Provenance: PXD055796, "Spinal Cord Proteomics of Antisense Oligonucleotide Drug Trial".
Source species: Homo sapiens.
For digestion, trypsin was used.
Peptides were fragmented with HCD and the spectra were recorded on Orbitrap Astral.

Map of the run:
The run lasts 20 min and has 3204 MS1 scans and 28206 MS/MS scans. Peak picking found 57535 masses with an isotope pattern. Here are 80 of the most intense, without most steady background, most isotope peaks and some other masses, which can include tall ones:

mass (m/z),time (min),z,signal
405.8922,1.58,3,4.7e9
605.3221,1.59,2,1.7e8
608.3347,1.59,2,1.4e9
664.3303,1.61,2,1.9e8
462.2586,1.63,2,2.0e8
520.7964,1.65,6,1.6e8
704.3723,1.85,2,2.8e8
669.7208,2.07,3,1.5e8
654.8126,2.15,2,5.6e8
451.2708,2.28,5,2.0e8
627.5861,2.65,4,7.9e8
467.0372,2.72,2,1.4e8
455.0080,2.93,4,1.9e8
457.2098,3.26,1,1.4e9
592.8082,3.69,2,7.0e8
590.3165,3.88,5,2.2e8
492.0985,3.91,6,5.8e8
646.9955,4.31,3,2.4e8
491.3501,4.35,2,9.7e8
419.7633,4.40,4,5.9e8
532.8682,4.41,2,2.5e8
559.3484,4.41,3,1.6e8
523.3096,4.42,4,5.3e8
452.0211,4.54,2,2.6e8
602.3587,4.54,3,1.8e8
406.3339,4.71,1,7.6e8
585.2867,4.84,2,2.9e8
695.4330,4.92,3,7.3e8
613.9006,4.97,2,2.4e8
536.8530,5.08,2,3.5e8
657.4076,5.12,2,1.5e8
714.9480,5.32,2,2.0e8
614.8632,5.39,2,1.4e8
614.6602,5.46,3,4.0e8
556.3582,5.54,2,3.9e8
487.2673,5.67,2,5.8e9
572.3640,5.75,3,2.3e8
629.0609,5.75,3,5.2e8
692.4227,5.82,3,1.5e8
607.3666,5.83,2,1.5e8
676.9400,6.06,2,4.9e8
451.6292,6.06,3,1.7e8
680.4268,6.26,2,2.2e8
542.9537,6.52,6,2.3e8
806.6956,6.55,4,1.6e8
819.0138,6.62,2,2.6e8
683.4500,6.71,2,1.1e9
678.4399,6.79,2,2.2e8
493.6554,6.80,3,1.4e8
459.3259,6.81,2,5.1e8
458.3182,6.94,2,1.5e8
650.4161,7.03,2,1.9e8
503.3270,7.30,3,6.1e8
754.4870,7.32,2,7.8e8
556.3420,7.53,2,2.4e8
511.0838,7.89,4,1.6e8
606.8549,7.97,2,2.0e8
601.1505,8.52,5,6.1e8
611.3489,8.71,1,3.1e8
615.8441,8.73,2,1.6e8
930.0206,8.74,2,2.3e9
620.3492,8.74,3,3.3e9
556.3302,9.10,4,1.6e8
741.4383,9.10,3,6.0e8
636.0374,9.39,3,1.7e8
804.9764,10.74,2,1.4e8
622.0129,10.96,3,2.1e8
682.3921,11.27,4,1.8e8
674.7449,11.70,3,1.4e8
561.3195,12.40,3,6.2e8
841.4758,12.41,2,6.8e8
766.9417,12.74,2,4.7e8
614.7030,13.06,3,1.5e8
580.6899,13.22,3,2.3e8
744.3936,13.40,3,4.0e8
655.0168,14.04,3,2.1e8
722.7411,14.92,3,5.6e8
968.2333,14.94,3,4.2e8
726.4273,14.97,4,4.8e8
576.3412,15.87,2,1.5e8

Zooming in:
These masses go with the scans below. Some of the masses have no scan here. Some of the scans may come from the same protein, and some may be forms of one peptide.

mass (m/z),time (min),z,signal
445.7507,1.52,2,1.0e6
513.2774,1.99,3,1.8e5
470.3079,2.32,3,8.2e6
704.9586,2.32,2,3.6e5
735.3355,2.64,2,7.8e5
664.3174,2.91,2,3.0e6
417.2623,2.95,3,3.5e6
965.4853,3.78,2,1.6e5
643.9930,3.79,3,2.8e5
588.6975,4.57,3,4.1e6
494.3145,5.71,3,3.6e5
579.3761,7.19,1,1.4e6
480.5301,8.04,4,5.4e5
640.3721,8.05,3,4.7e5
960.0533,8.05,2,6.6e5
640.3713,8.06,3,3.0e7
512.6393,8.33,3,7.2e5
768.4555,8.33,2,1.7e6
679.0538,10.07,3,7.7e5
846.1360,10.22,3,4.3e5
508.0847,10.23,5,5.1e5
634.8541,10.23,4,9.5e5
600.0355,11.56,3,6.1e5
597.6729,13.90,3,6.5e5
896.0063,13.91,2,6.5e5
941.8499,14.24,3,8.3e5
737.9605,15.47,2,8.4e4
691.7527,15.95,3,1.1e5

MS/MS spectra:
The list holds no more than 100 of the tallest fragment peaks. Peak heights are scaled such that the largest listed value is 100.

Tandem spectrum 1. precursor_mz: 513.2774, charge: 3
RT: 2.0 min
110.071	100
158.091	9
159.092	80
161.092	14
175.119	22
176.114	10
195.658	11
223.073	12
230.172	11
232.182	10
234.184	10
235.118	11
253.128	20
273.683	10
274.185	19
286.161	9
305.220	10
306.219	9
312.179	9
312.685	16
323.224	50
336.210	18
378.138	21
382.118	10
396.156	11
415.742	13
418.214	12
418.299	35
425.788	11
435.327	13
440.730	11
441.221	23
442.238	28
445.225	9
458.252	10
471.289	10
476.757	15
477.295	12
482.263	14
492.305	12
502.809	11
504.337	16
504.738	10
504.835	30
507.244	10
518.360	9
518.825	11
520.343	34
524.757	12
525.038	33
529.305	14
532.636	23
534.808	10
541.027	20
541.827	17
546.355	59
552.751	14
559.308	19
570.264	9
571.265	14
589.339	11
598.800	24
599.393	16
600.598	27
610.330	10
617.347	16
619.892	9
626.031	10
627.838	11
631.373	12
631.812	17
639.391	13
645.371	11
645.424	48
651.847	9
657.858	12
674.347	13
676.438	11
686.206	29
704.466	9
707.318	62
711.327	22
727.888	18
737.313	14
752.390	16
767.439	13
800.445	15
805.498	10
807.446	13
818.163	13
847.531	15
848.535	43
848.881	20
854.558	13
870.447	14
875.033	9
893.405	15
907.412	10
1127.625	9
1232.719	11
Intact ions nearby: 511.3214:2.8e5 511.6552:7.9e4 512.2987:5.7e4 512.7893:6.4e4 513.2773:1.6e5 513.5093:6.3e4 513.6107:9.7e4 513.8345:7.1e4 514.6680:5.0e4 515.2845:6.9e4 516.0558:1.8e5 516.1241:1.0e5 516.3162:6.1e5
Fragment annotation: 175.119 is y1, 312.179 is y2, 441.221 is y3, 570.264 is y4, 707.318 is y5, 893.405 is y6, 418.299 is b1, 546.355 is b2, 645.424 is b3, 158.091 is y1-NH3, 518.360 is a2, 110.071 is immonium H, 159.092 is immonium W
Hits:
1) (+304.21)-IQVWHEEHR: confident
Source protein: Moesin (MSN, P26038)

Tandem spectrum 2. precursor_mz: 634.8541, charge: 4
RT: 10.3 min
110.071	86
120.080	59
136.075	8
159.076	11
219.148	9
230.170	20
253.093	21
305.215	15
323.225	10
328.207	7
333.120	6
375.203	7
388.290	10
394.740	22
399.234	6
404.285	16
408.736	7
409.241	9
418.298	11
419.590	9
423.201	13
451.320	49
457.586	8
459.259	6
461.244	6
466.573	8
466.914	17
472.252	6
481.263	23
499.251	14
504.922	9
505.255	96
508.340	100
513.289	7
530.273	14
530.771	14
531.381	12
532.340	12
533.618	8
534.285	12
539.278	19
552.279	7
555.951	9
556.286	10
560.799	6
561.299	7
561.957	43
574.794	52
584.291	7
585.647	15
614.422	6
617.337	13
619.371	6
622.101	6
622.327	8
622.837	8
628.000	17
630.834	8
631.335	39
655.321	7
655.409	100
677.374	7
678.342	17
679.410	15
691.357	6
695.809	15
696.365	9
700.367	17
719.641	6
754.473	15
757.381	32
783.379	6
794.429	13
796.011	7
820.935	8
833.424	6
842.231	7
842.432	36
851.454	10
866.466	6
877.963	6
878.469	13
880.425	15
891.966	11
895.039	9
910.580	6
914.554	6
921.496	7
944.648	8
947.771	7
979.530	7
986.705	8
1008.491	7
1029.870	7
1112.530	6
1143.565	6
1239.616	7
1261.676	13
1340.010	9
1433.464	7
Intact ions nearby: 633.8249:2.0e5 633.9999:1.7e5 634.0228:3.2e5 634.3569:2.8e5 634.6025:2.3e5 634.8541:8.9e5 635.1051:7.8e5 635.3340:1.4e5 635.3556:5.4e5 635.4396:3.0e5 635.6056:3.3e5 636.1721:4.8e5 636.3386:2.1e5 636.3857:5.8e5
Fragment annotation: 451.320 is y1, 508.340 is y2, 655.409 is y3, 328.207 is y3(2+), 754.473 is y4, 404.285 is b1, 532.340 is b2, 679.410 is b3, 408.736 is b4(2+), 459.259 is b5(2+), 539.278 is b6(2+), 574.794 is b7(2+), 1261.676 is b8, 631.335 is b8(2+), 466.914 is b9(3+), 757.381 is b10(2+), 505.255 is b10(3+), 842.432 is b12(2+), 561.957 is b12(3+), 891.966 is b13(2+), 628.000 is b14(3+), 530.273 is b6-H2O(2+), 622.327 is b8-H2O(2+), 691.357 is b9-NH3(2+), 833.424 is b12-H2O(2+), 253.093 is internal HD, 333.120 is internal TC(+57.02)A, 423.201 is internal HDLG, 110.071 is immonium H, 120.080 is immonium F, 305.215 is cleaved tag, 530.771 is b6-H2O(2+)+i
Hits:
1) (+304.21)-VQFHTC(+57.02)AIHDLGVVFGK(+304.21): confident
Source protein: Tensin-1 (TNS1, Q9HBL0)

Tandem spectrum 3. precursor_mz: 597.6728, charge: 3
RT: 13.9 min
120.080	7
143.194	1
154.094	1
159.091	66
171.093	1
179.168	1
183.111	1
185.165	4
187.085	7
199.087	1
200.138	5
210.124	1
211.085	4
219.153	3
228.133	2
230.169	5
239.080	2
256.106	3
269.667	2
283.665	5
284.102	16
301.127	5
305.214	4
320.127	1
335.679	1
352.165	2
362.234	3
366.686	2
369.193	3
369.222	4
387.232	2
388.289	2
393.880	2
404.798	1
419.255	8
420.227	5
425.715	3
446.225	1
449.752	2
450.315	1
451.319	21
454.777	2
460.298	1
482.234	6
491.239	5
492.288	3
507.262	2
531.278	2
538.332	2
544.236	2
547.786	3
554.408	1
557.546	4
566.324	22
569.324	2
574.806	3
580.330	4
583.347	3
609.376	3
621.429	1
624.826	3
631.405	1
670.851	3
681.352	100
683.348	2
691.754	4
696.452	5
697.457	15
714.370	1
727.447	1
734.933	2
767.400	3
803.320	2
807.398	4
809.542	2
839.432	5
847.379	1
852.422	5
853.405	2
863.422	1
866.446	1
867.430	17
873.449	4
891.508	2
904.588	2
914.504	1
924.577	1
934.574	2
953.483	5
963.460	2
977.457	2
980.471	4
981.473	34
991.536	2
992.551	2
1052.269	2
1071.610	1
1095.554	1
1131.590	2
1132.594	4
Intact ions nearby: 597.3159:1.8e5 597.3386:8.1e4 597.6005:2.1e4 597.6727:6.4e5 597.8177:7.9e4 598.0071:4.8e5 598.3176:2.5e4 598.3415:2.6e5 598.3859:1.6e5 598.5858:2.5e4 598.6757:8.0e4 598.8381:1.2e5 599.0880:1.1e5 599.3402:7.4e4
Fragment annotation: 451.319 is y1, 697.457 is y3, 924.577 is y5, 362.234 is b1, 419.255 is b2, 566.324 is b3, 681.352 is b4, 867.430 is b5, 981.473 is b6, 963.460 is b6-H2O, 538.332 is a3, 839.432 is a5, 953.483 is a6, 200.138 is internal NL-CO, 228.133 is internal NL, 301.127 is internal WN, 120.080 is immonium F, 159.091 is immonium W, 305.214 is cleaved tag
Hits:
1) (+304.21)-GGFDWNLVFK(+304.21): confident
Source protein: Polypeptide N-acetylgalactosaminyltransferase 2 (GALNT2, Q10471)

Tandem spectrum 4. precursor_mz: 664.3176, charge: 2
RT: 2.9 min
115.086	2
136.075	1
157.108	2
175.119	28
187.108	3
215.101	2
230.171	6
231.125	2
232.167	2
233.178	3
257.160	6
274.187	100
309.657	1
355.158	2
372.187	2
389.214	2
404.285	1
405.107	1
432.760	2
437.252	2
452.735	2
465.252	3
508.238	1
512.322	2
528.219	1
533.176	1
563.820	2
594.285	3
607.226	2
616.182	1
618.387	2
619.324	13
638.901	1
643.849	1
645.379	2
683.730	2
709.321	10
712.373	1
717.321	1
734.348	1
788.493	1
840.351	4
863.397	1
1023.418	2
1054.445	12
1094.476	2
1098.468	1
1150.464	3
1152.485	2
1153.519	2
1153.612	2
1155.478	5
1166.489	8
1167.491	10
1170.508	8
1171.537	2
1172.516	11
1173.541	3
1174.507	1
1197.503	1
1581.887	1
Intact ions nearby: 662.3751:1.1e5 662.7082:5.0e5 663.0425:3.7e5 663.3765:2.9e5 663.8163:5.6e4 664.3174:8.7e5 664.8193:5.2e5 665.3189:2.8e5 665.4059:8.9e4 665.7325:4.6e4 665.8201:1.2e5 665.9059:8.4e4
Fragment annotation: 175.119 is y1, 274.187 is y2, 389.214 is y3, 619.324 is y5, 734.348 is y6, 863.397 is y7, 465.252 is b1, 594.285 is b2, 709.321 is b3, 840.351 is b4, 1054.445 is b6, 1153.519 is b7, 157.108 is y1-H2O, 257.160 is y2-NH3, 372.187 is y3-NH3, 717.321 is y6-NH3, 437.252 is a1, 187.108 is internal VD-CO, 215.101 is internal VD
Hits:
1) (+304.21)-C(+57.02)EDMVDVR: confident
Source protein: SEC14 domain and spectrin repeat-containing protein 1 (SESTD1, Q86VW0)

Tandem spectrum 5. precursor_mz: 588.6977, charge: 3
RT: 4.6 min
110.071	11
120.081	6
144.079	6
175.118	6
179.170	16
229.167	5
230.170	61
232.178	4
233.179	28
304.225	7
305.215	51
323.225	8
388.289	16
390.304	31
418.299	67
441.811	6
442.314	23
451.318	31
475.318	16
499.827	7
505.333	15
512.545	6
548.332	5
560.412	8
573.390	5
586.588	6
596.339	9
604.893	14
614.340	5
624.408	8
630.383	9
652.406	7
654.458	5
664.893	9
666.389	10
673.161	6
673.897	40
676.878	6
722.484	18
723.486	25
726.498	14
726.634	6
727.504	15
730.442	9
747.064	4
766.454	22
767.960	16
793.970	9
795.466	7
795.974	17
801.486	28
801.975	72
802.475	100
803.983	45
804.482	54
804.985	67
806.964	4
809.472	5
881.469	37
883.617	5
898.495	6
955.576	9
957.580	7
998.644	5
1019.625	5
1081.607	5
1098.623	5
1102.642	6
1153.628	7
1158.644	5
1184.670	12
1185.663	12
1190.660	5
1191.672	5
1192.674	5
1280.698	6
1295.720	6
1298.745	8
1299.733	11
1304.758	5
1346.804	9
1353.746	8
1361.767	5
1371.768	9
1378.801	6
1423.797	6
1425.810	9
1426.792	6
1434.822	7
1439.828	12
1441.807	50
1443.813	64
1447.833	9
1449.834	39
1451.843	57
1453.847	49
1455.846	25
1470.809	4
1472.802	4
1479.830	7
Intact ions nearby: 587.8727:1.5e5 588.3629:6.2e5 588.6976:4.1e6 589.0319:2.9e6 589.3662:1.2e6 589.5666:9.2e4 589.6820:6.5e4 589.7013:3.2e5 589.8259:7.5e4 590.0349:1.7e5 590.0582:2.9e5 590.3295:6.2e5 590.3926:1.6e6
Fragment annotation: 451.318 is y1, 883.617 is y2, 442.314 is y2(2+), 998.644 is y3, 499.827 is y3(2+), 630.383 is y5(2+), 1346.804 is y6, 673.897 is y6(2+), 418.299 is b1, 505.333 is b2, 652.406 is b3, 881.469 is b5, 548.332 is y4-NH3(2+), 664.893 is y6-H2O(2+), 390.304 is a1, 624.408 is a3, 120.081 is immonium F, 305.215 is cleaved tag
Hits:
1) (+304.21)-ISFNDK(+304.21)K(+304.21): confident
Source protein: Moesin (MSN, P26038) (or a close relative)

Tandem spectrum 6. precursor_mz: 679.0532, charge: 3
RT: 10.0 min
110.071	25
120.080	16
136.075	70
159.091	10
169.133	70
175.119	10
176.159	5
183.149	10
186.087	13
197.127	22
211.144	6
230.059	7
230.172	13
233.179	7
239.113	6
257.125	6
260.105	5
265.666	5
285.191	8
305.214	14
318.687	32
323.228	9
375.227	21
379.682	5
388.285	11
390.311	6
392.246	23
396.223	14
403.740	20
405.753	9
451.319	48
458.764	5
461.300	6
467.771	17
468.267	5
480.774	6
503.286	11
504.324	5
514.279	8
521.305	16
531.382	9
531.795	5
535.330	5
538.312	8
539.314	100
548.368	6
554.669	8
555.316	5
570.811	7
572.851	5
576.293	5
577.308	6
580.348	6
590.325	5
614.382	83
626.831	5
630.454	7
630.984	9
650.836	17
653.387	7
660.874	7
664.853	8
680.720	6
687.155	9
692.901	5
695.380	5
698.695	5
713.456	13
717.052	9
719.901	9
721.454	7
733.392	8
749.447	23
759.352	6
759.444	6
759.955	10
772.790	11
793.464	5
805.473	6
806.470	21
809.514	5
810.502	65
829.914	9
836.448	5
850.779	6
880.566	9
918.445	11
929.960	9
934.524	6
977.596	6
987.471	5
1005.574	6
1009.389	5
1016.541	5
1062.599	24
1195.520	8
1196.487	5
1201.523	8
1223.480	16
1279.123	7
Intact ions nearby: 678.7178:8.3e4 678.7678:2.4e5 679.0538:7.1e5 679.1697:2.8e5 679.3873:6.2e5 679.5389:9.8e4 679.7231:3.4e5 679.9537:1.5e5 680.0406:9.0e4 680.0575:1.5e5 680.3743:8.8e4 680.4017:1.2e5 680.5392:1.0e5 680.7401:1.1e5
Fragment annotation: 451.319 is y1, 614.382 is y2, 713.456 is y3, 810.502 is y4, 405.753 is y4(2+), 392.246 is b1, 539.314 is b2, 749.447 is b4, 806.470 is b5, 934.524 is b6, 1005.574 is b7, 1062.599 is b8, 793.464 is y4-NH3, 521.305 is b2-H2O, 721.454 is a4, 169.133 is internal PV-CO, 183.149 is internal PL-CO, 186.087 is internal GQ, 197.127 is internal PV, 211.144 is internal PL, 257.125 is internal GQA, 396.223 is internal PLGQ, 120.080 is immonium F, 136.075 is immonium Y, 305.214 is cleaved tag
Hits:
1) (+304.21)-SFPLGQAGYPVYK(+304.21): confident
Source protein: Proline dehydrogenase 1, mitochondrial (PRODH, O43272)

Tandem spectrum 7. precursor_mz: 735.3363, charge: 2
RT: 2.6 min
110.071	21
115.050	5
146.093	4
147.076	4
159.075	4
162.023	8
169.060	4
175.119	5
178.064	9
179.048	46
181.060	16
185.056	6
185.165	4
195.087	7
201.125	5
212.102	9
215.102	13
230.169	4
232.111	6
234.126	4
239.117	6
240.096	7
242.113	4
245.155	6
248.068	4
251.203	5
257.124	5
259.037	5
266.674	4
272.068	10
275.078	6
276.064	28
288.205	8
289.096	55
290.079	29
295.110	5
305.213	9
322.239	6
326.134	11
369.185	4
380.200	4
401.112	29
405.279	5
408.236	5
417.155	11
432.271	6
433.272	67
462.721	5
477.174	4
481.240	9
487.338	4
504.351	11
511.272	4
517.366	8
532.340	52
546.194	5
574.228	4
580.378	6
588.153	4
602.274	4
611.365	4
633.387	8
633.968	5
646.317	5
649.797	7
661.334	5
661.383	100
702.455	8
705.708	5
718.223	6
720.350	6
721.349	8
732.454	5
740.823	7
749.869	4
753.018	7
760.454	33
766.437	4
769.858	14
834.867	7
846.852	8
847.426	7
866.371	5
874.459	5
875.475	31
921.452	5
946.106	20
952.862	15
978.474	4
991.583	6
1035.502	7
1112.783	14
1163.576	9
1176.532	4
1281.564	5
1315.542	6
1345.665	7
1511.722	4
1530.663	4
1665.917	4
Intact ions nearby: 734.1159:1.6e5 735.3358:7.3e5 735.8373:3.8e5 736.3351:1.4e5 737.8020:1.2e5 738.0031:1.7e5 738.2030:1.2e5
Fragment annotation: 179.048 is y1, 433.272 is b1, 532.340 is b2, 661.383 is b3, 760.454 is b4, 875.475 is b5, 1035.502 is b6, 1163.576 is b7, 289.096 is y2-H2O, 290.079 is y2-NH3, 417.155 is y3-H2O, 405.279 is a1, 504.351 is a2, 633.387 is a3, 732.454 is a4, 305.213 is cleaved tag
Hits:
1) (+304.21)-QVEVDC(+57.02)QQC(+57.02): confident
Source protein: Ras-related protein Rap-1A (RAP1A, P62834)

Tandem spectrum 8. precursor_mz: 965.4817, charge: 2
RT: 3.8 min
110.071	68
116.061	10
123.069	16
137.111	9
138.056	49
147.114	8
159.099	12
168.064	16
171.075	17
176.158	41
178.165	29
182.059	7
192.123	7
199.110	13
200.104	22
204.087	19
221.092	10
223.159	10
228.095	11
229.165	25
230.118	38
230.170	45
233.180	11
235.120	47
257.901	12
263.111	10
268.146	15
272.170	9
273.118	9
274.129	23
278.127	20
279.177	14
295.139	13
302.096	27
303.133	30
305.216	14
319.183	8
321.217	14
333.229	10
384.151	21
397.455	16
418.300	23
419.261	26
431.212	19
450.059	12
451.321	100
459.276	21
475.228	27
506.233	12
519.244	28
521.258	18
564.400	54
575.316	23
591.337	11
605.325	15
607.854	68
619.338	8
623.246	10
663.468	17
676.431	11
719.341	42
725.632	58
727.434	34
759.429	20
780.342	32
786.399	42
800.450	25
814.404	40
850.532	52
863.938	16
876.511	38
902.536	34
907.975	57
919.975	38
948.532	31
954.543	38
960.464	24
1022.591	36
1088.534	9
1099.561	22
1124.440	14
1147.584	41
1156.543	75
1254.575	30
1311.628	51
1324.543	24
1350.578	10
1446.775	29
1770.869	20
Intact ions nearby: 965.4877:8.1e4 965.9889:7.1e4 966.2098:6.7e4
Fragment annotation: 451.321 is y1, 727.434 is y3, 1099.561 is y6, 1311.628 is y8, 419.261 is b1, 619.338 is b3, 960.464 is b6, 1088.534 is b7, 591.337 is a3, 305.216 is cleaved tag
Hits:
1) (+304.21)-NAEPDEQDFEK(+304.21): fairly confident
Source protein: Elongin-A (ELOA, Q14241)

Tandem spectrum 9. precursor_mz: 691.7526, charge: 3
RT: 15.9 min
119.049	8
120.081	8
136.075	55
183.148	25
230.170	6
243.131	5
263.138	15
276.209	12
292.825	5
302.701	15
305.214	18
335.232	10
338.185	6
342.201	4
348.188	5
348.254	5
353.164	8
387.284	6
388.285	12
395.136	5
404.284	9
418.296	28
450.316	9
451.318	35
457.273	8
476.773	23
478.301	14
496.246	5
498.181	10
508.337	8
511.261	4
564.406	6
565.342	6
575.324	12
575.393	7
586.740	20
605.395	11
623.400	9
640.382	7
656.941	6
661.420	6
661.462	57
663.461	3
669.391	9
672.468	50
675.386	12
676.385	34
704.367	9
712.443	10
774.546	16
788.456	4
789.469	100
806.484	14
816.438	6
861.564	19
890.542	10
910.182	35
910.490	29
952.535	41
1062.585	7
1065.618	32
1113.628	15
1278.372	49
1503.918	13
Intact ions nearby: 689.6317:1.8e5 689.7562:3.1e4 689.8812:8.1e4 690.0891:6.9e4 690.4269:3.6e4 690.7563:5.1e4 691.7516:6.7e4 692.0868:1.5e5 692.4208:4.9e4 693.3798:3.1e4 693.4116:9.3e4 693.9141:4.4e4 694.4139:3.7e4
Fragment annotation: 451.318 is y1, 564.406 is y2, 661.462 is y3, 774.546 is y4, 861.564 is y5, 418.296 is b1, 676.385 is b3, 789.469 is b4, 952.535 is b5, 1065.618 is b6, 120.081 is immonium F, 136.075 is immonium Y, 305.214 is cleaved tag
Hits:
1) (+304.21)-LEEIYLFSLPIK(+304.21): confident
Source protein: Small ribosomal subunit protein uS5 (RPS2, P15880)

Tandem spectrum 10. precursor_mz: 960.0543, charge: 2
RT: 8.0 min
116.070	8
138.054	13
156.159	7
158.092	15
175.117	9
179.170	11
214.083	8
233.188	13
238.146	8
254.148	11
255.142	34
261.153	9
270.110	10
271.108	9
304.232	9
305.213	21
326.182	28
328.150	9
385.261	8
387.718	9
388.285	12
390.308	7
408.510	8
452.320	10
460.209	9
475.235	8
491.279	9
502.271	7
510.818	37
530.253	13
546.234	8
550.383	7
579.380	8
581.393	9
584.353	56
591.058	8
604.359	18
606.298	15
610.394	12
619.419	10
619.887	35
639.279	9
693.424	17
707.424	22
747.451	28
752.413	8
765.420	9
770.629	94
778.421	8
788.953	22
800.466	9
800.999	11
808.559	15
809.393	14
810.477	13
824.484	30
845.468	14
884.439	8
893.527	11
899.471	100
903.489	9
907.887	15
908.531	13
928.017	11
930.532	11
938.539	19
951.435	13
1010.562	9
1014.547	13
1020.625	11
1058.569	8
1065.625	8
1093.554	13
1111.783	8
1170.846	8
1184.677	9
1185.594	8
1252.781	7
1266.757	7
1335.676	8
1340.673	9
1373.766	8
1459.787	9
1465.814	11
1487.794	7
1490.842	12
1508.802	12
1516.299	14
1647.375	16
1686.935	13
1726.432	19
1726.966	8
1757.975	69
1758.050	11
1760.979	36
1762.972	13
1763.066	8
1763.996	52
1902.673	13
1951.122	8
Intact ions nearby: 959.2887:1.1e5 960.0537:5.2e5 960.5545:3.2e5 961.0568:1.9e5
Fragment annotation: 175.117 is y1, 752.413 is y6, 899.471 is y7, 808.559 is b2, 1020.625 is b4, 584.353 is b5(2+), 1266.757 is b6, 707.424 is b7(2+), 788.953 is b8(2+), 824.484 is b9(2+), 158.092 is y1-NH3, 255.142 is y2-NH3, 326.182 is y3-NH3, 1093.554 is y9-H2O, 1726.966 is b10-H2O, 305.213 is cleaved tag
Hits:
1) (+304.21)-K(+304.21)APDFVFYAPR: confident
Source protein: Moesin (MSN, P26038) (or a close relative)

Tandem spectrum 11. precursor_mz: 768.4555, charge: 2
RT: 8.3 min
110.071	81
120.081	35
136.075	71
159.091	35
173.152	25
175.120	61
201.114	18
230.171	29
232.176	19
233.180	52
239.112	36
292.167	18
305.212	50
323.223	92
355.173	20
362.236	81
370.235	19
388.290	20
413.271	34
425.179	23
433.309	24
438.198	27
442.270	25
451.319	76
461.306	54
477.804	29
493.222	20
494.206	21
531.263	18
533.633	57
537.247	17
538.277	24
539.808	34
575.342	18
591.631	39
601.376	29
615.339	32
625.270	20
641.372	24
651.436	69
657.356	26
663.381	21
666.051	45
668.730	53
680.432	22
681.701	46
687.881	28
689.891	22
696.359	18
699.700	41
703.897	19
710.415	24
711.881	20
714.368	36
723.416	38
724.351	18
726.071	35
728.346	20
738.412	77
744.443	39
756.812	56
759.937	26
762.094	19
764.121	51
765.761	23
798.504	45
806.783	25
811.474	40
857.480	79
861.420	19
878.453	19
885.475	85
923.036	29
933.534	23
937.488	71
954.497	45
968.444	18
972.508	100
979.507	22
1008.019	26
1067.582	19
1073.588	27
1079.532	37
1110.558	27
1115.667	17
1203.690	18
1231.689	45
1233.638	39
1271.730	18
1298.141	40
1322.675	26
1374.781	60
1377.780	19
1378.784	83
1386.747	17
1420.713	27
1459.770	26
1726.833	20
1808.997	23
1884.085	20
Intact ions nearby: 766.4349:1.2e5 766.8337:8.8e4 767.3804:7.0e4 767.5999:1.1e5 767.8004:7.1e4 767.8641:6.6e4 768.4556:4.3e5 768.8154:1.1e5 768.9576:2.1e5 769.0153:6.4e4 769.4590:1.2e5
Fragment annotation: 451.319 is y1, 651.436 is y3, 798.504 is y4, 362.236 is b1, 461.306 is b2, 575.342 is b3, 738.412 is b4, 885.475 is b5, 972.508 is b6, 954.497 is b6-H2O, 1067.582 is b7-H2O, 433.309 is a2, 710.415 is a4, 857.480 is a5, 759.937 is precursor-NH3(2+), 425.179 is internal NYF, 120.081 is immonium F, 136.075 is immonium Y, 305.212 is cleaved tag
Hits:
1) (+304.21)-GVNYFSIK(+304.21): confident
Source protein: Moesin (MSN, P26038)

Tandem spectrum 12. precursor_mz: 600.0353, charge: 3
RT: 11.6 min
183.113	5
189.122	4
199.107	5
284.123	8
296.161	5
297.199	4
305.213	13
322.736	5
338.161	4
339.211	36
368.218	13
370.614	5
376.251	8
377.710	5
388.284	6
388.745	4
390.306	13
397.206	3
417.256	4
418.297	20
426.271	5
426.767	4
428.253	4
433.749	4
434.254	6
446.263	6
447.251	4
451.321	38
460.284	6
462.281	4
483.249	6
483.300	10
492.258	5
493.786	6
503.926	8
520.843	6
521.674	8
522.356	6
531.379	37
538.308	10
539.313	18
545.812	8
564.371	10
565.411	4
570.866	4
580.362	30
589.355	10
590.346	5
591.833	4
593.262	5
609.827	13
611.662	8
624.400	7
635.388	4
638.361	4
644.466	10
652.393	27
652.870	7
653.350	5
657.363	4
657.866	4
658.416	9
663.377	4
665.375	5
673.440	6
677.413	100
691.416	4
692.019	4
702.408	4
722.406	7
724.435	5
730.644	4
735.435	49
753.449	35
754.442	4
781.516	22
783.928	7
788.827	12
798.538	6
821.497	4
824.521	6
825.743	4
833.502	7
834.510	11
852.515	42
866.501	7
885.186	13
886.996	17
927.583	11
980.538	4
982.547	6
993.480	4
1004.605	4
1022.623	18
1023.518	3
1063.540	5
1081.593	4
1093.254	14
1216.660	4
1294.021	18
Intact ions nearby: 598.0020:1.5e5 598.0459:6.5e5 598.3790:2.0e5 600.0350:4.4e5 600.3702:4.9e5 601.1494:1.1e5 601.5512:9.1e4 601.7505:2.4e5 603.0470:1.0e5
Fragment annotation: 451.321 is y1, 580.362 is y2, 677.413 is y3, 339.211 is y3(2+), 388.745 is y4(2+), 833.502 is y5, 417.256 is y5(2+), 376.251 is b1, 539.313 is b2, 652.393 is b3, 753.449 is b4, 852.515 is b5, 1022.623 is b7, 735.435 is b4-H2O, 834.510 is b5-H2O, 1004.605 is b7-H2O, 624.400 is a3, 824.521 is a5, 305.213 is cleaved tag
Hits:
1) (+304.21)-AYLTVLGVPEK(+304.21): confident
Source protein: Cell adhesion molecule 2 (CADM2, Q8N3J6)

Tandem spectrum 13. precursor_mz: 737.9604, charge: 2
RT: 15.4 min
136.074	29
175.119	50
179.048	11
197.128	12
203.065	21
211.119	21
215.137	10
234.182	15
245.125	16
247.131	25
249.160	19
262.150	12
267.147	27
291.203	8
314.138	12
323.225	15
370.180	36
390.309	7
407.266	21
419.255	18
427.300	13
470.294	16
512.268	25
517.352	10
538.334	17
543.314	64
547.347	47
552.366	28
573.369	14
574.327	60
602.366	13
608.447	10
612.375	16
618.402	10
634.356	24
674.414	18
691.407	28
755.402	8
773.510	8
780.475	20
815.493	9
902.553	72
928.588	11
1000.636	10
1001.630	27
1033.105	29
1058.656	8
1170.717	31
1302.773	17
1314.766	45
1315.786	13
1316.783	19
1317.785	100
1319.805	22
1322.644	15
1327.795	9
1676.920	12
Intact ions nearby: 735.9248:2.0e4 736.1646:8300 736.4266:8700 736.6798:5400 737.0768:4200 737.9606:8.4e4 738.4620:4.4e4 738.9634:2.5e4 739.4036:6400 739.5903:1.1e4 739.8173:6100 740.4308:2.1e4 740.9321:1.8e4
Fragment annotation: 175.119 is y1, 262.150 is y2, 573.369 is y5, 815.493 is y7, 928.588 is y8, 547.347 is b2, 773.510 is b4, 902.553 is b5, 1001.630 is b6, 245.125 is y2-NH3, 390.309 is a1
Hits:
1) (+304.21)-LEILEVLVSR: confident
Source protein: RILP-like protein 1 (RILPL1, Q5EBL4)

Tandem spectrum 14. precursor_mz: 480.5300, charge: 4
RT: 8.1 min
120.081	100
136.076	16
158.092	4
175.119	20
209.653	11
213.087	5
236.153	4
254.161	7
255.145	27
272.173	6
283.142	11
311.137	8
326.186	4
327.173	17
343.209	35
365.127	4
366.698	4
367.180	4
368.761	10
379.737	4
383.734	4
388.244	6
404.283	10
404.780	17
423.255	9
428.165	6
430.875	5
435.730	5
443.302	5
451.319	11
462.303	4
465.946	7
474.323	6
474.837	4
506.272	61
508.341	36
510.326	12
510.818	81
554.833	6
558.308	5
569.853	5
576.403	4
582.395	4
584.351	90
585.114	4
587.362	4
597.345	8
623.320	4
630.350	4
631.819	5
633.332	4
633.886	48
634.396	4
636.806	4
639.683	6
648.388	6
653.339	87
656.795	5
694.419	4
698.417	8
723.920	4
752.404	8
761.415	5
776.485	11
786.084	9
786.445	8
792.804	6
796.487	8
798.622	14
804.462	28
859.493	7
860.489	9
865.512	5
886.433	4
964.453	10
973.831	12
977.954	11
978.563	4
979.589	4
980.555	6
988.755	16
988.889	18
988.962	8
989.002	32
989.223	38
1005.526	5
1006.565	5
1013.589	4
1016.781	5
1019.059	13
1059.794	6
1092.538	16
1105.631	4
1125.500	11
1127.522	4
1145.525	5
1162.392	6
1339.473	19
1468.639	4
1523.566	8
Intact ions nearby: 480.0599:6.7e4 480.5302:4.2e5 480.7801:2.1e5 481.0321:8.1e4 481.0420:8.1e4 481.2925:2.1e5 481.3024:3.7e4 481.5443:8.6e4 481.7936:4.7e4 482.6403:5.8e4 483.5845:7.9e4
The same neutral mass as scan 10, in a different charge state and at about the same time. Recurring here: scan 10's b5(2+), y1 and y6.
Fragment annotation: 175.119 is y1, 272.173 is y2, 343.209 is y3, 506.272 is y4, 653.339 is y5, 327.173 is y5(2+), 752.404 is y6, 404.780 is b2(2+), 510.818 is b4(2+), 584.351 is b5(2+), 633.886 is b6(2+), 158.092 is y1-NH3, 254.161 is y2-H2O, 255.145 is y2-NH3, 326.186 is y3-NH3, 698.417 is b7-H2O(2+), 213.087 is internal PD, 283.142 is internal FY-CO, 311.137 is internal FY, 120.081 is immonium F, 136.076 is immonium Y
Hits:
1) (+304.21)-K(+304.21)APDFVFYAPR: confident
Source protein: Moesin (MSN, P26038) (or a close relative)

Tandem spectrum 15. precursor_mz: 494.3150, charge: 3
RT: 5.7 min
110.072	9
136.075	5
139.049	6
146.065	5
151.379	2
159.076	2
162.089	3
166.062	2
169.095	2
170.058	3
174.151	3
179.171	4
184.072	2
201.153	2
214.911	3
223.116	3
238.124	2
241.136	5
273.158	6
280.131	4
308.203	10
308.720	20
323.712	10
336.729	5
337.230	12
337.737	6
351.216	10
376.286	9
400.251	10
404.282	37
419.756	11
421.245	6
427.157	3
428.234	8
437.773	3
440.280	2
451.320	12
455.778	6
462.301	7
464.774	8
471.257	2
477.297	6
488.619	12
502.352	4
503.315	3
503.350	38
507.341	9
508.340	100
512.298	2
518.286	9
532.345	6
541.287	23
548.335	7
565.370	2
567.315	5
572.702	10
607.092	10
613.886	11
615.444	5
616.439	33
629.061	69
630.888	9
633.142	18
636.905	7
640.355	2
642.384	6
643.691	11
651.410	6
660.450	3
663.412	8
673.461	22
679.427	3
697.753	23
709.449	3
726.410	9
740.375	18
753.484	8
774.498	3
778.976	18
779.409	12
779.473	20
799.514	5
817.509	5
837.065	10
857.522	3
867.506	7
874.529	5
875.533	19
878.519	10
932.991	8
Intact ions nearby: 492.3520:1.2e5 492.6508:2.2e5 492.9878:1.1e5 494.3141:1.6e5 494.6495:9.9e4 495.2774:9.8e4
Fragment annotation: 451.320 is y1, 508.340 is y2, 404.282 is b1, 503.350 is b2, 616.439 is b3, 673.461 is b4, 817.509 is b6, 874.529 is b7, 376.286 is a1
Hits:
1) (+304.21)-VVLGSGGVGK(+304.21): confident
Source protein: Ras-related protein Rap-1A (RAP1A, P62834) (or a close relative)

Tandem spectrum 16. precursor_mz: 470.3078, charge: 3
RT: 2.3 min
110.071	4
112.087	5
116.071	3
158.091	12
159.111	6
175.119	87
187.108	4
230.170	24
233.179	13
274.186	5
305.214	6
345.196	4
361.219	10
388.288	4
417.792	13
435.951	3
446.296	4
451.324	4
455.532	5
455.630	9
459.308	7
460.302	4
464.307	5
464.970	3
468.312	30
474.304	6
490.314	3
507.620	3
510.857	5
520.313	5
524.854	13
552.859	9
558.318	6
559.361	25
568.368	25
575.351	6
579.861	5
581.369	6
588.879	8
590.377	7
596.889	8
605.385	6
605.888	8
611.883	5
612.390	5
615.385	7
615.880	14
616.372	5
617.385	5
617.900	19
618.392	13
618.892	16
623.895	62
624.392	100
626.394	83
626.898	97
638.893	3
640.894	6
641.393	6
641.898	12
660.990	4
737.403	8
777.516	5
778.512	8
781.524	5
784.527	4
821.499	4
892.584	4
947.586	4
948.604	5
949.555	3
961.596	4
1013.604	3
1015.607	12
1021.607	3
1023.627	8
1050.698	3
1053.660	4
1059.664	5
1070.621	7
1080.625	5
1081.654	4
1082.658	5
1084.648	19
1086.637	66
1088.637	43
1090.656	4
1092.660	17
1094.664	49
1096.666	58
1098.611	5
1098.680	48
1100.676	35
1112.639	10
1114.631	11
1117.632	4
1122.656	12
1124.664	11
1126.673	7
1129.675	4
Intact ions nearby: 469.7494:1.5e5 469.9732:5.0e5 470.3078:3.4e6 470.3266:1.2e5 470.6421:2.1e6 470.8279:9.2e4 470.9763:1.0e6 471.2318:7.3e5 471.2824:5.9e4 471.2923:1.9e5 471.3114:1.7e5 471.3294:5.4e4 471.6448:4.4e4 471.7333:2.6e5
Fragment annotation: 175.119 is y1, 274.186 is y2, 361.219 is y3, 474.304 is y4, 575.351 is y5, 417.792 is b2(2+), 468.312 is b3(2+), 524.854 is b4(2+), 568.368 is b5(2+), 617.900 is b6(2+), 158.091 is y1-NH3, 558.318 is y5-NH3, 459.308 is b3-H2O(2+), 559.361 is b5-H2O(2+), 464.307 is precursor-H2O(3+), 112.087 is immonium R-NH3, 305.214 is cleaved tag
Hits:
1) (+304.21)-PK(+304.21)TISVR: confident
Source protein: Moesin (MSN, P26038)

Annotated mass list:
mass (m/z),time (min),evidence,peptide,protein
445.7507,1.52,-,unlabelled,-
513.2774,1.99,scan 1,(+304.21)-IQVWHEEHR,MSN
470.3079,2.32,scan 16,(+304.21)-PK(+304.21)TISVR,MSN
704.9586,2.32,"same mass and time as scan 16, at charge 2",(+304.21)-PK(+304.21)TISVR,MSN
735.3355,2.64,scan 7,(+304.21)-QVEVDC(+57.02)QQC(+57.02),RAP1A
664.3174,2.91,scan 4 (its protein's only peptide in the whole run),(+304.21)-C(+57.02)EDMVDVR,SESTD1 (rests on one peptide)
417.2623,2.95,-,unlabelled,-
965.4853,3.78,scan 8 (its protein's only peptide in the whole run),(+304.21)-NAEPDEQDFEK(+304.21),ELOA (rests on one peptide)
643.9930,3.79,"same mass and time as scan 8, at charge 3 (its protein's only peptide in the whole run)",(+304.21)-NAEPDEQDFEK(+304.21),ELOA (rests on one peptide)
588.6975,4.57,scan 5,(+304.21)-ISFNDK(+304.21)K(+304.21),MSN (or a close relative)
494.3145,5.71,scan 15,(+304.21)-VVLGSGGVGK(+304.21),RAP1A (or a close relative)
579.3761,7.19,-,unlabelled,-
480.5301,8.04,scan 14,(+304.21)-K(+304.21)APDFVFYAPR,MSN (or a close relative)
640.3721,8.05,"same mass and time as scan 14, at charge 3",(+304.21)-K(+304.21)APDFVFYAPR,MSN (or a close relative)
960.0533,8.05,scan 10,(+304.21)-K(+304.21)APDFVFYAPR,MSN (or a close relative)
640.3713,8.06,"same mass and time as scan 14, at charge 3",(+304.21)-K(+304.21)APDFVFYAPR,MSN (or a close relative)
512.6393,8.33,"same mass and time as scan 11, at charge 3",(+304.21)-GVNYFSIK(+304.21),MSN
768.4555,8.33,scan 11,(+304.21)-GVNYFSIK(+304.21),MSN
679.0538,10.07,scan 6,(+304.21)-SFPLGQAGYPVYK(+304.21),PRODH
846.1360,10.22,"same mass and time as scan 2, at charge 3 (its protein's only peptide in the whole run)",(+304.21)-VQFHTC(+57.02)AIHDLGVVFGK(+304.21),TNS1 (rests on one peptide)
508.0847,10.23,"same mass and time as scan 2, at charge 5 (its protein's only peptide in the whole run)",(+304.21)-VQFHTC(+57.02)AIHDLGVVFGK(+304.21),TNS1 (rests on one peptide)
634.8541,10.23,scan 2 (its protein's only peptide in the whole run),(+304.21)-VQFHTC(+57.02)AIHDLGVVFGK(+304.21),TNS1 (rests on one peptide)
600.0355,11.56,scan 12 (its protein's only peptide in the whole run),(+304.21)-AYLTVLGVPEK(+304.21),CADM2 (rests on one peptide)
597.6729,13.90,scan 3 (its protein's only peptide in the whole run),(+304.21)-GGFDWNLVFK(+304.21),GALNT2 (rests on one peptide)
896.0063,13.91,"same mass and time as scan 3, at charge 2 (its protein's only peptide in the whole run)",(+304.21)-GGFDWNLVFK(+304.21),GALNT2 (rests on one peptide)
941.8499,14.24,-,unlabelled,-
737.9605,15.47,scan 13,(+304.21)-LEILEVLVSR,RILPL1
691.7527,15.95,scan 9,(+304.21)-LEEIYLFSLPIK(+304.21),RPS2

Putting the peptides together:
- Scans 1, 5, 10, 11, 14 and 16: 5 peptides of Moesin (MSN, P26038). These scans cover residues 2-8, 172-180, 202-209, 248-254 and 263-273 of its 577 residues. 2 of the peptides could also come from a close relative.
- Scans 7 and 15: 2 peptides of Ras-related protein Rap-1A (RAP1A, P62834). These scans cover residues 7-16 and 43-51 of its 184 residues. 1 of the peptides could also come from a close relative.